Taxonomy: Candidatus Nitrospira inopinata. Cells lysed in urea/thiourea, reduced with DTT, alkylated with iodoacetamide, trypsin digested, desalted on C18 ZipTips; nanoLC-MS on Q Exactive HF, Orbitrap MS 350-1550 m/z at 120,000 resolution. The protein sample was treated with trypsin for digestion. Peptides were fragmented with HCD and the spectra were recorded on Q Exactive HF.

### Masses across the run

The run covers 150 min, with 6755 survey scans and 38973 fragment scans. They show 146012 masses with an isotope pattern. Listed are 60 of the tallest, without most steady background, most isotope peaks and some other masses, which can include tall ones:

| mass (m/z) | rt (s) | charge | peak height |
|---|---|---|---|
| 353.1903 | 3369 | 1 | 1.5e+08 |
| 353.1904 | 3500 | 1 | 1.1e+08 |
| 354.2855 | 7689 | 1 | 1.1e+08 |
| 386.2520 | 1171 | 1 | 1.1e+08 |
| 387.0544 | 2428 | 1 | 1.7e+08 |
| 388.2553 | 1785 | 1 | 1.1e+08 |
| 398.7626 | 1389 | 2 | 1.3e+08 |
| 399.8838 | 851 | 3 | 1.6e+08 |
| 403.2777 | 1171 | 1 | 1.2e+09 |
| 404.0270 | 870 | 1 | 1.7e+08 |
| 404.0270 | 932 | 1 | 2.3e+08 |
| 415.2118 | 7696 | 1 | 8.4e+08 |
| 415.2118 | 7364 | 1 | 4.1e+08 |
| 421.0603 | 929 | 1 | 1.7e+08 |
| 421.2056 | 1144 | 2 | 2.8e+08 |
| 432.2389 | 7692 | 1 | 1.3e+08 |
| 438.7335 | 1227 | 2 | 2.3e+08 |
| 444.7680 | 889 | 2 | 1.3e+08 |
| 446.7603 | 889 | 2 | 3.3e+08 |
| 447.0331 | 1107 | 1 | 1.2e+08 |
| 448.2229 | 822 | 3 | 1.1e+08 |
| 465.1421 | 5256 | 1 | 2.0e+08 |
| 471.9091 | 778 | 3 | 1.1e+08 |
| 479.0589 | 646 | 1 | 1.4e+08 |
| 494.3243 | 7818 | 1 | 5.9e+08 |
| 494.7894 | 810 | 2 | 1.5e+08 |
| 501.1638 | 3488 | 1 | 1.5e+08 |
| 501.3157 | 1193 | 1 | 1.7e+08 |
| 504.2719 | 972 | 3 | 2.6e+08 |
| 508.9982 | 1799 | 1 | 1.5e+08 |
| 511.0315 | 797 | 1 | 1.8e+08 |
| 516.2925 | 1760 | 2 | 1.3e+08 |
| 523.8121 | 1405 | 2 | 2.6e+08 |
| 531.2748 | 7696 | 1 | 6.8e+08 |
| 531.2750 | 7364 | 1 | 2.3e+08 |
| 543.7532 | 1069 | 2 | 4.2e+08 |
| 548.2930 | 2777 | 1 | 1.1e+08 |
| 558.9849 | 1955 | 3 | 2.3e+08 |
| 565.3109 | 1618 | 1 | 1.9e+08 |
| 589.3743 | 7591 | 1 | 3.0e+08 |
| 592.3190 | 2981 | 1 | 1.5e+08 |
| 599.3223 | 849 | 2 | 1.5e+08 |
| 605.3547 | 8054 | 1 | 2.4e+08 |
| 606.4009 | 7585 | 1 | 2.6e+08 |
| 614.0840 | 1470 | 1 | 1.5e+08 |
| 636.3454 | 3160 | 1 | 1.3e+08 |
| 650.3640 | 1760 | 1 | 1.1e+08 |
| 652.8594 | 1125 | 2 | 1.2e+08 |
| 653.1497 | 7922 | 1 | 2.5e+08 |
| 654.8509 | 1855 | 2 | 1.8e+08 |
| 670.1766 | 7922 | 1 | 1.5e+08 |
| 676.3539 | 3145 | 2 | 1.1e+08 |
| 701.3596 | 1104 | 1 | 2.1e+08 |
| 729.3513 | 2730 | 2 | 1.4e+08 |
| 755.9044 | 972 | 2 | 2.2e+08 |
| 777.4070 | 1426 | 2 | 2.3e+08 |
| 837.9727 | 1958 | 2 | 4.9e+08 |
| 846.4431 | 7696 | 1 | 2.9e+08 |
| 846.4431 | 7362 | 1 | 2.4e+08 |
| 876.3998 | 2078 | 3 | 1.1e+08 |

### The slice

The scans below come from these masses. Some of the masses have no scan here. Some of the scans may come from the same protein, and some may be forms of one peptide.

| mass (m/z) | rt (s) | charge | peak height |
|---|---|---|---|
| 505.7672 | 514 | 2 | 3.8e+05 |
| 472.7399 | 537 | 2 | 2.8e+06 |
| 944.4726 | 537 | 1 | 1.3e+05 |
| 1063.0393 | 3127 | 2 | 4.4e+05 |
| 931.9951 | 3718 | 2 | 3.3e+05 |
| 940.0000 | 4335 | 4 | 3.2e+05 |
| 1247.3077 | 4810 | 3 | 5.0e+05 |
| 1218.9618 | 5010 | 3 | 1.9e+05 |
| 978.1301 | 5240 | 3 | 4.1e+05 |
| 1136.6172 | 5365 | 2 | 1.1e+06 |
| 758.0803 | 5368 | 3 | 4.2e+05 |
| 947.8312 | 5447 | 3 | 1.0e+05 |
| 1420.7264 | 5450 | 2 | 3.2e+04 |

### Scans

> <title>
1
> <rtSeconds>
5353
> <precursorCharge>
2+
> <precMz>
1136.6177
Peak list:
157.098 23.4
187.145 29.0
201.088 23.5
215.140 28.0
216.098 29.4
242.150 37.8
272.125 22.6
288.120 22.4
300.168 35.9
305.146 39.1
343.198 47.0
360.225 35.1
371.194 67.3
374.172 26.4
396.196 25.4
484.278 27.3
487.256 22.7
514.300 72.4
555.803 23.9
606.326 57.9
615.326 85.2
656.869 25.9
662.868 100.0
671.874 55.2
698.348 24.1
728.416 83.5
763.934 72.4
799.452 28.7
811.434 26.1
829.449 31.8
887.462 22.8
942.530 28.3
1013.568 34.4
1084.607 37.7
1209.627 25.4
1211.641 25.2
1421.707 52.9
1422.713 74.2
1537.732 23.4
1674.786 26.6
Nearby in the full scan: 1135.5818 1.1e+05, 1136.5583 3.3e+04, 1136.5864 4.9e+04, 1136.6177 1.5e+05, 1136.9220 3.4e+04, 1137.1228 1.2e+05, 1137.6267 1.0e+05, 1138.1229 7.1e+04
Fragment assignments:
187.145	a2
201.088	int(AE)
215.140	b2
216.098	int(TN)
242.150	int(IQ)
272.125	int(AAE)
288.120	y3-NH3
300.168	int(QK[Carbamyl])
305.146	y3
343.198	b3
371.194	int(ELQ)
374.172	int(PFE)
487.256	int(PFEL)
514.300	b4
606.326	b10-H2O++
615.326	b10++
662.868	b11-H2O++
671.874	b11++
728.416	b12++
763.934	b13++
799.452	b14++
887.462	b7
1211.641	b10-H2O
Candidates, best first: {"TIQK[Carbamyl]PFELQTLLAAVAAETNA": "moderate"}
Source protein: Signal transduction response regulator, receiver domain (NITINOP_1102, A0A0S4KRW6, Candidatus Nitrospira), if the peptide is right

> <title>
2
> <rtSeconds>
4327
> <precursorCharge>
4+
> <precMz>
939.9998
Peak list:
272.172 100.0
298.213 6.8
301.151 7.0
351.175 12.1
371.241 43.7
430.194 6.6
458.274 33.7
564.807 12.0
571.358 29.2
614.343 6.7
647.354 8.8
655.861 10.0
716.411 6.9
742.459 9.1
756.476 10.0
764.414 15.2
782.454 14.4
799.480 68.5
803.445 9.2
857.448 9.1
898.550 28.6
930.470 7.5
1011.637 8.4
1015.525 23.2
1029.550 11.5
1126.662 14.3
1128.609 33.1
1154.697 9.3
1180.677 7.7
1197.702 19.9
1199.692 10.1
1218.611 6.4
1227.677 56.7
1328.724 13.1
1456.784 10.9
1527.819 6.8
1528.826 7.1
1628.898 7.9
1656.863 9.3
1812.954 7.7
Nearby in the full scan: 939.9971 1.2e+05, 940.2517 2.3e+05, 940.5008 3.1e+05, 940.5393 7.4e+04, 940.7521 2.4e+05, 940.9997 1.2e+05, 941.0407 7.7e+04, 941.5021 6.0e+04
Fragment assignments:
272.172	y2
298.213	b3
301.151	int(TQA)
371.241	y3
430.194	int(TQAE)
458.274	y4
564.807	b10++
571.358	y5
614.343	b11++
655.861	b12-H2O++
716.411	b6
742.459	y6
764.414	b14++
782.454	y7-NH3
799.480	y7
803.445	b7
857.448	b16++
898.550	y8
1011.637	y9
1015.525	b9
1126.662	y10
1128.609	b10
1180.677	y11-NH3
1197.702	y11
1227.677	b11
1328.724	b12
1456.784	b13
1527.819	b14
1528.826	b14 13C
1628.898	y16
1656.863	b15
1812.954	b17
Candidates, best first: {"VVVFDRSPDLVTQAEGVGC[Carbamidomethyl]VGSSSIADLVGK[Carbamyl]LSVPR": "strong"}
Source protein: Putative 6-phosphogluconate dehydrogenase YqeC (yqeC, A0A0S4KWT0, Candidatus Nitrospira)

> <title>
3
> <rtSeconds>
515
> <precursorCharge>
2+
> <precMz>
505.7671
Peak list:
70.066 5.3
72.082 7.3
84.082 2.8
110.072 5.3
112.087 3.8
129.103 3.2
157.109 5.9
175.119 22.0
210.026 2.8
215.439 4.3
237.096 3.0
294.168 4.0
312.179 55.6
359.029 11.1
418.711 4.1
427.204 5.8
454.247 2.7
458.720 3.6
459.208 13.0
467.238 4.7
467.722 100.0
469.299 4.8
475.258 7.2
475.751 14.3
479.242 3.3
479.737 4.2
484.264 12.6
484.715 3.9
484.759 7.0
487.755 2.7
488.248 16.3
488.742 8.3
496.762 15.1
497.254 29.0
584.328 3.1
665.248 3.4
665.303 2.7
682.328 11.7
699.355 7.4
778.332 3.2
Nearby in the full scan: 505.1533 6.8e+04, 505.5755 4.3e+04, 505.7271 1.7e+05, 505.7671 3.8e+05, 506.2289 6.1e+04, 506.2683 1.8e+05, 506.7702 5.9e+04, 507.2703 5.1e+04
Fragment assignments:
110.072	H immonium
112.087	R-NH3 immonium
129.103	a1
157.109	y1-H2O
175.119	y1
294.168	y2-H2O
312.179	y2
418.711	b6++
427.204	y3
469.299	b3
496.762	precursor-H2O++
497.254	precursor-NH3++
584.328	b4
682.328	b5-NH3
699.355	b5
Candidates, best first: {"[Carbamyl]-LRRDDHR": "moderate"}
Source protein: Putative 6-phosphogluconate dehydrogenase YqeC (yqeC, A0A0S4KWT0, Candidatus Nitrospira), if the peptide is right

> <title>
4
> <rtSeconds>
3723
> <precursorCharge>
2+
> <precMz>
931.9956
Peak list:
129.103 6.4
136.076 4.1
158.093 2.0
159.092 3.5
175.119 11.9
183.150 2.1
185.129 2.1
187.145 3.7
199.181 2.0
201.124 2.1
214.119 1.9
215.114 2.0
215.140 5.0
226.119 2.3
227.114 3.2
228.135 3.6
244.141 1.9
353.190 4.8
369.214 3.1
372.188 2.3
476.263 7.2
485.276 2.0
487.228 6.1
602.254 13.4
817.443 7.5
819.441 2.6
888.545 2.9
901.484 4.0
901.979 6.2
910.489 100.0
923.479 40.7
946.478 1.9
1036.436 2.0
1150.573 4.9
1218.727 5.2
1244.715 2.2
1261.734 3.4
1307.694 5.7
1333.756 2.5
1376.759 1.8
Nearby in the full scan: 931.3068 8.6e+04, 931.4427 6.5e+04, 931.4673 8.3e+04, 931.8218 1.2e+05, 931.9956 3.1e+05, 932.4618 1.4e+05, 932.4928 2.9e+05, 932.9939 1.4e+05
Fragment assignments:
158.093	y1-NH3
175.119	y1
227.114	b2-NH3
244.141	b2
372.188	int(AEK[Carbamyl])
485.276	int(AEK[Carbamyl]L)
487.228	b4
602.254	b5
923.479	precursor-NH3++
1036.436	b9
1244.715	y11-NH3
1261.734	y11
1376.759	y12
Candidates, best first: {"SRQDDSFAEK[Carbamyl]LLAALR": "very weak"}
Source protein: Putative 6-phosphogluconate dehydrogenase YqeC (yqeC, A0A0S4KWT0, Candidatus Nitrospira), if the peptide is right

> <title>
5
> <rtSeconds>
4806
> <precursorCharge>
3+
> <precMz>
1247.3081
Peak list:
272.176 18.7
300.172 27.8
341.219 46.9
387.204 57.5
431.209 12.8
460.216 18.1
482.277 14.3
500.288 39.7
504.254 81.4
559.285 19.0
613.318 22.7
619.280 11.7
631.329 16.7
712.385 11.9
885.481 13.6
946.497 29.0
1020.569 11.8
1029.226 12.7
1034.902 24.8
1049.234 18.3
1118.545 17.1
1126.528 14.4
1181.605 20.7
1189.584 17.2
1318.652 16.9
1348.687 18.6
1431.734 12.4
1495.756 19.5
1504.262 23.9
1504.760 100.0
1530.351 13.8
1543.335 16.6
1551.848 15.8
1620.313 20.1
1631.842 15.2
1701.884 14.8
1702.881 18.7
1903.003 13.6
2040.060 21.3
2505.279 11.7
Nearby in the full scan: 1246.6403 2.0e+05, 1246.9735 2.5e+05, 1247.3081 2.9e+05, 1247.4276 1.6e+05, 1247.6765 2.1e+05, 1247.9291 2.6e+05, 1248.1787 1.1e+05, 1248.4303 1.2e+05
Fragment assignments:
272.176	int(WI-CO)
300.172	int(WI)
387.204	b3
431.209	int(WIM)
482.277	b4-H2O
500.288	b4
504.254	y5
613.318	b5-H2O
619.280	y6
631.329	b5
712.385	b6-H2O
946.497	y9
1118.545	y11
1189.584	y12
1348.687	y26++
1431.734	y14
1495.756	y30-H2O++
1504.760	y30++
1631.842	y16
1702.881	y17
1903.003	y19
2040.060	y20
Candidates, best first: {"TVWIMVPSGAPTEETVHTVASLLQ[Deamidated]AGDTIIDGGNTR selected as M+2": "weak", "TVWIMVPSGAPTEETVHTVASLLQAGDTIIDGGNTR selected as M+3": "weak"}
The 1 Da shift has two readings: isotope or deamidation.
Source protein: Putative 6-phosphogluconate dehydrogenase YqeC (yqeC, A0A0S4KWT0, Candidatus Nitrospira)

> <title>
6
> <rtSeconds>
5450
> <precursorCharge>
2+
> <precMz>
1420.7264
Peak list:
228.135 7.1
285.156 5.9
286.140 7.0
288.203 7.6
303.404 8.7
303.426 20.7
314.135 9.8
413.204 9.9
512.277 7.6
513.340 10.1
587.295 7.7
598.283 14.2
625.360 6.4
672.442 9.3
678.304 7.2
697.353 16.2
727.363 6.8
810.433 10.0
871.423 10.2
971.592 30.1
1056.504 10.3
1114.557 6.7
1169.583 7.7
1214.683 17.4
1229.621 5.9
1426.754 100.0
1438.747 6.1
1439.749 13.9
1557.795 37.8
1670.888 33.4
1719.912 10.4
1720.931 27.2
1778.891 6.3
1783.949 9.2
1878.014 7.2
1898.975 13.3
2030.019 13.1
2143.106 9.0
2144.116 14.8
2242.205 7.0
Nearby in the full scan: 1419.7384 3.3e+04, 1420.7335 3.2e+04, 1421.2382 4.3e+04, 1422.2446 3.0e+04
Fragment assignments:
286.140	int(DGL)
288.203	y2
314.135	int(PTD)
413.204	int(PTDV)
598.283	b6
625.360	int(PTDVVL)
672.442	y6
697.353	b7
810.433	b8
971.592	y9
1056.504	b10
1169.583	b11
1214.683	y11
1426.754	y13
1557.795	y14
1670.888	y15
1783.949	y16
1898.975	y17
2030.019	y18
2143.106	y19
2144.116	y19 13C
2242.205	y20
Candidates, best first: {"ANPTDVVLMDILMPDQDGLESILALR selected as M+1": "strong"}
Source protein: Signal transduction response regulator, receiver domain (NITINOP_1102, A0A0S4KRW6, Candidatus Nitrospira)

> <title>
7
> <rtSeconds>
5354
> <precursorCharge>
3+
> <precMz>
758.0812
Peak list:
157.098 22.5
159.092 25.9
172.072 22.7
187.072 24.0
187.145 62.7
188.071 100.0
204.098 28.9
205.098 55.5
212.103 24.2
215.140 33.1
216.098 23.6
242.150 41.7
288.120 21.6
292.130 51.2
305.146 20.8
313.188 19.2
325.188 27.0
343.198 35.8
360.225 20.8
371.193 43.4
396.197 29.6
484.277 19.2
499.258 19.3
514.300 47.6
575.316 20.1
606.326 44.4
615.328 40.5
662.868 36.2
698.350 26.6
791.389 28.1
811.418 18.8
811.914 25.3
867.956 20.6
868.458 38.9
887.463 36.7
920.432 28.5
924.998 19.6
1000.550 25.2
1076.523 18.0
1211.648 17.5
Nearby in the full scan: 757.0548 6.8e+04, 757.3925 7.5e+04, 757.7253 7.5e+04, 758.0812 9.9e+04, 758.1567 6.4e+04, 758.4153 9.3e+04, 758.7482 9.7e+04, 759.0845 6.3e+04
Fragment assignments:
187.072	y2-NH3
187.145	a2
204.098	y2
215.140	b2
216.098	int(TN)
242.150	int(IQ)
288.120	y3-NH3
305.146	y3
313.188	int(AAVA)
325.188	b3-H2O
343.198	b3
371.193	int(ELQ)
514.300	b4
606.326	b10-H2O++
615.328	b10++
662.868	b11-H2O++
887.463	b7
1000.550	b8
1211.648	b10-H2O
Candidates, best first: {"TIQK[Carbamyl]PFELQTLLAAVAAETNA": "weak"}
Source protein: Signal transduction response regulator, receiver domain (NITINOP_1102, A0A0S4KRW6, Candidatus Nitrospira), if the peptide is right

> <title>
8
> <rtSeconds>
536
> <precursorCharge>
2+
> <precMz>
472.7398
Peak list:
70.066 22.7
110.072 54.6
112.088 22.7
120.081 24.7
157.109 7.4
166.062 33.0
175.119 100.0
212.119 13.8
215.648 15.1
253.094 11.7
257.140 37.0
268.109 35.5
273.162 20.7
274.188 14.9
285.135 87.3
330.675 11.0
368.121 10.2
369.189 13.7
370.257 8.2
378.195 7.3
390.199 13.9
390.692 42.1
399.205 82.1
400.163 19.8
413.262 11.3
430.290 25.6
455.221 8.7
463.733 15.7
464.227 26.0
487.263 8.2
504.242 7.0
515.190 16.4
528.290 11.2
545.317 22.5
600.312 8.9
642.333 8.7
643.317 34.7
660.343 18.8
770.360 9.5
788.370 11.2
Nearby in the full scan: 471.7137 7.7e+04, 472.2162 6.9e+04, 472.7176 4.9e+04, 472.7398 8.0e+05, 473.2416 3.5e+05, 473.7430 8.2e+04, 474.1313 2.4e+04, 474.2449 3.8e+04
Fragment assignments:
110.072	H immonium
112.088	R-NH3 immonium
120.081	F immonium
157.109	y1-H2O
175.119	y1
253.094	int(HD)
257.140	a2
273.162	y4++
285.135	b2
330.675	y5++
368.121	int(HDD)
390.199	y6-H2O++
390.692	y6-NH3++
399.205	y6++
400.163	b3
413.262	y3-NH3
430.290	y3
463.733	precursor-H2O++
464.227	precursor-NH3++
515.190	b4
528.290	y4-NH3
545.317	y4
642.333	y5-H2O
643.317	y5-NH3
660.343	y5
770.360	b6
Candidates, best first: {"FHDDVRR": "very strong"}
Source protein: Putative 6-phosphogluconate dehydrogenase YqeC (yqeC, A0A0S4KWT0, Candidatus Nitrospira)

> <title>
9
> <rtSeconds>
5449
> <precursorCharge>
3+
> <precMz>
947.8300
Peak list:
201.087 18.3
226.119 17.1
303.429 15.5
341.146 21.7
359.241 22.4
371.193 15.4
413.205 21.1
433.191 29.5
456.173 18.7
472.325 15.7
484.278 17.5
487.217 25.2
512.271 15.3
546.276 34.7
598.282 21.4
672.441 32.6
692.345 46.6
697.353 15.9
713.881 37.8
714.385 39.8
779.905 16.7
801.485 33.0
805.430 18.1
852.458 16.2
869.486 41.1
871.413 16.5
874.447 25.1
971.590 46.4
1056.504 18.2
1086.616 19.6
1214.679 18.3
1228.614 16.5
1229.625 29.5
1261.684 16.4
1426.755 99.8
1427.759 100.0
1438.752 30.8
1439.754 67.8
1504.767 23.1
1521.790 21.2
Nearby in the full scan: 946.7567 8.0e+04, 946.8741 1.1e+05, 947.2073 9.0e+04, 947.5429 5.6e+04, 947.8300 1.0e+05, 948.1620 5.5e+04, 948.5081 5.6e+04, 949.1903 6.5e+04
Fragment assignments:
341.146	int(PDQ)
359.241	y3
413.205	int(PTDV)
456.173	int(PDQD)
472.325	y4
512.271	int(PTDVV)
598.282	b6
672.441	y6
697.353	b7
713.881	y13++
714.385	y13++ 13C
801.485	y7
971.590	y9
1056.504	b10
1086.616	y10
1214.679	y11
1426.755	y13
1427.759	y13 13C
Candidates, best first: {"ANPTDVVLMDILMPDQDGLESILALR selected as M+2": "strong"}
Source protein: Signal transduction response regulator, receiver domain (NITINOP_1102, A0A0S4KRW6, Candidatus Nitrospira)

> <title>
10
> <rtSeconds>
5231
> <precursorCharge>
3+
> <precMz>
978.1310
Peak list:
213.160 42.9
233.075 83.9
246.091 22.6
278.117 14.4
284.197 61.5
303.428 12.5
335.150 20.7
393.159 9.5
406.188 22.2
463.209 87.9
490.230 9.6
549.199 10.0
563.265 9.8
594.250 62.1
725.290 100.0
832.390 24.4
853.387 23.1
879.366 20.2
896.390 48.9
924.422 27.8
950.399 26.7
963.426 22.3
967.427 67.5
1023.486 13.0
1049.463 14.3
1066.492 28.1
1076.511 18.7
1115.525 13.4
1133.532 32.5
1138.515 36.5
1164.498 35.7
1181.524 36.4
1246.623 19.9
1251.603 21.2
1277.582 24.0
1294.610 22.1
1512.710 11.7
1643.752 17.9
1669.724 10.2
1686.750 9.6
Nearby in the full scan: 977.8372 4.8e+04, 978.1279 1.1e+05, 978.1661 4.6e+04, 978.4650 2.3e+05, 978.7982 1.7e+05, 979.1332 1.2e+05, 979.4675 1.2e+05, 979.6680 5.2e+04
Fragment assignments:
213.160	b2
246.091	int(MN)
284.197	b3
335.150	y2
393.159	int(MNF)
406.188	y3
463.209	y4
490.230	int(NFLD)
594.250	y5
725.290	y6
832.390	b9
879.366	y7-NH3
896.390	y7
950.399	y8-NH3
963.426	b10
967.427	y8
1049.463	y9-NH3
1066.492	y9
1076.511	b11
1115.525	b12-H2O
1133.532	b12
1164.498	y10-NH3
1181.524	y10
1246.623	b13
1277.582	y11-NH3
1294.610	y11
1669.724	y14-NH3
1686.750	y14
Candidates, best first: {"VIAMTGGSDMIGIMNFLDVAK[Carbamyl]MMGAC[Carbamidomethyl]R": "strong"}
Source protein: Signal transduction response regulator, receiver domain (NITINOP_1102, A0A0S4KRW6, Candidatus Nitrospira)

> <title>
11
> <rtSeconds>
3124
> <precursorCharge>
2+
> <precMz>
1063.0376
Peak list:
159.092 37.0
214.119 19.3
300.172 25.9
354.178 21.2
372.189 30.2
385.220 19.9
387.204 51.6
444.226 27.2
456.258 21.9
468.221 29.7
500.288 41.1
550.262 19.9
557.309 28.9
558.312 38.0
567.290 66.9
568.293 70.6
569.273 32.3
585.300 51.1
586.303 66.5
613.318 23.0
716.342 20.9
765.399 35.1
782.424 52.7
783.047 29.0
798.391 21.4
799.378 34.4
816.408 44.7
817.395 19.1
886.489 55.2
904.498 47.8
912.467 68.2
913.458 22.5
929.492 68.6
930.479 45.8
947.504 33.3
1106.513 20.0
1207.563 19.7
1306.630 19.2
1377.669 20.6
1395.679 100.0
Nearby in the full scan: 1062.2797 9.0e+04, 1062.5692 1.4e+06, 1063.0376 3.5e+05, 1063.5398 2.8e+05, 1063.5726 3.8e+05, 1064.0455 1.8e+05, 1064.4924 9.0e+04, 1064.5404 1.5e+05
Fragment assignments:
159.092	W immonium
387.204	b3
500.288	b4
613.318	b5-H2O
1377.669	y14-H2O
1395.679	y14
Candidates, best first: {"TVWIMVPSGAPTEETVHTVA": "weak"}
Source protein: Putative 6-phosphogluconate dehydrogenase YqeC (yqeC, A0A0S4KWT0, Candidatus Nitrospira), if the peptide is right

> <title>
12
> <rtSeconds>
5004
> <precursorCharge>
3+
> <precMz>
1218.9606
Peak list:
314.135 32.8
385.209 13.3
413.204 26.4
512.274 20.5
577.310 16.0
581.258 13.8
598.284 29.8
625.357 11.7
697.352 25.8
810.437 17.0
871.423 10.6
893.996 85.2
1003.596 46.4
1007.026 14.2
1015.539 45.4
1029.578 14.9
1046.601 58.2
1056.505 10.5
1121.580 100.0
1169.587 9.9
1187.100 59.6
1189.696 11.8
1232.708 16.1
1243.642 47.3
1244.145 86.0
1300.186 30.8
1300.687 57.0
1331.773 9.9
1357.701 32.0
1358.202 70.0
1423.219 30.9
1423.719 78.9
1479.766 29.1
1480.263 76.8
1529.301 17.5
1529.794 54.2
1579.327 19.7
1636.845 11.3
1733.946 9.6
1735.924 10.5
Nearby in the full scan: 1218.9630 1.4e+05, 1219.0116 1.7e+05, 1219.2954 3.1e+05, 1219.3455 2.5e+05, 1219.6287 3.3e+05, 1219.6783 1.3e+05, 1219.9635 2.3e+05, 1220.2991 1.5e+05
Fragment assignments:
314.135	int(PTD)
413.204	int(PTDV)
512.274	int(PTDVV)
577.310	y5
581.258	b6-NH3
598.284	b6
625.357	int(PTDVVL)
697.352	b7
810.437	b8
893.996	y16++
1007.026	y18-NH3++
1015.539	y18++
1056.505	b10
1121.580	y20++
1169.587	b11
1187.100	y21++
1243.642	y22++
1244.145	y22++ 13C
1300.186	y23++
1300.687	y23++ 13C
1357.701	y24++
1358.202	y24++ 13C
1423.219	y25++
1423.719	y25++ 13C
1479.766	y26++
1480.263	y26++ 13C
1529.301	y27++
1529.794	y27++ 13C
Candidates, best first: {"ANPTDVVLMDILMPDQDGLESILALRQEFPSAR": "strong"}
Source protein: Signal transduction response regulator, receiver domain (NITINOP_1102, A0A0S4KRW6, Candidatus Nitrospira)

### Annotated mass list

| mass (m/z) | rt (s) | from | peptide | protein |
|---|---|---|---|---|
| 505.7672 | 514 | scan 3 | [Carbamyl]-LRRDDHR (uncertain) | yqeC, if the peptide is right |
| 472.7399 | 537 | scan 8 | FHDDVRR | yqeC |
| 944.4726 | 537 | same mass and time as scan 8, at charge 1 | FHDDVRR | yqeC |
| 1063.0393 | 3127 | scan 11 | TVWIMVPSGAPTEETVHTVA (uncertain) | yqeC, if the peptide is right |
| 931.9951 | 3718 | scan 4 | SRQDDSFAEK[Carbamyl]LLAALR (only a guess) | yqeC, if the peptide is right |
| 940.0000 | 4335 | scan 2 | VVVFDRSPDLVTQAEGVGC[Carbamidomethyl]VGSSSIADLVGK[Carbamyl]LSVPR | yqeC |
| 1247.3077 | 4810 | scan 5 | TVWIMVPSGAPTEETVHTVASLLQ[Deamidated]AGDTIIDGGNTR selected as M+2 (uncertain) | yqeC |
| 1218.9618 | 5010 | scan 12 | ANPTDVVLMDILMPDQDGLESILALRQEFPSAR | Signal transduction response regulator, receiver domain (A0A0S4KRW6) |
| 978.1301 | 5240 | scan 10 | VIAMTGGSDMIGIMNFLDVAK[Carbamyl]MMGAC[Carbamidomethyl]R | Signal transduction response regulator, receiver domain (A0A0S4KRW6) |
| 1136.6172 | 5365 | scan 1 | TIQK[Carbamyl]PFELQTLLAAVAAETNA (uncertain) | Signal transduction response regulator, receiver domain (A0A0S4KRW6), if the peptide is right |
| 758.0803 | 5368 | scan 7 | TIQK[Carbamyl]PFELQTLLAAVAAETNA (only a guess) | Signal transduction response regulator, receiver domain (A0A0S4KRW6), if the peptide is right |
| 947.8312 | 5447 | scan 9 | ANPTDVVLMDILMPDQDGLESILALR selected as M+2 | Signal transduction response regulator, receiver domain (A0A0S4KRW6) |
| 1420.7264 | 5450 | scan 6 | ANPTDVVLMDILMPDQDGLESILALR selected as M+1 | Signal transduction response regulator, receiver domain (A0A0S4KRW6) |

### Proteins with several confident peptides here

- Scans 2, 5 and 8: 3 peptides of Putative 6-phosphogluconate dehydrogenase YqeC (yqeC, A0A0S4KWT0, Candidatus Nitrospira). These scans cover residues 26-104 of its 297 residues. Scans 3, 4 and 11 may belong here too.
- Scans 6, 9, 10 and 12: 3 peptides of Signal transduction response regulator, receiver domain (NITINOP_1102, A0A0S4KRW6, Candidatus Nitrospira). These scans cover residues 43-102 of its 123 residues. Scans 1 and 7 may belong here too.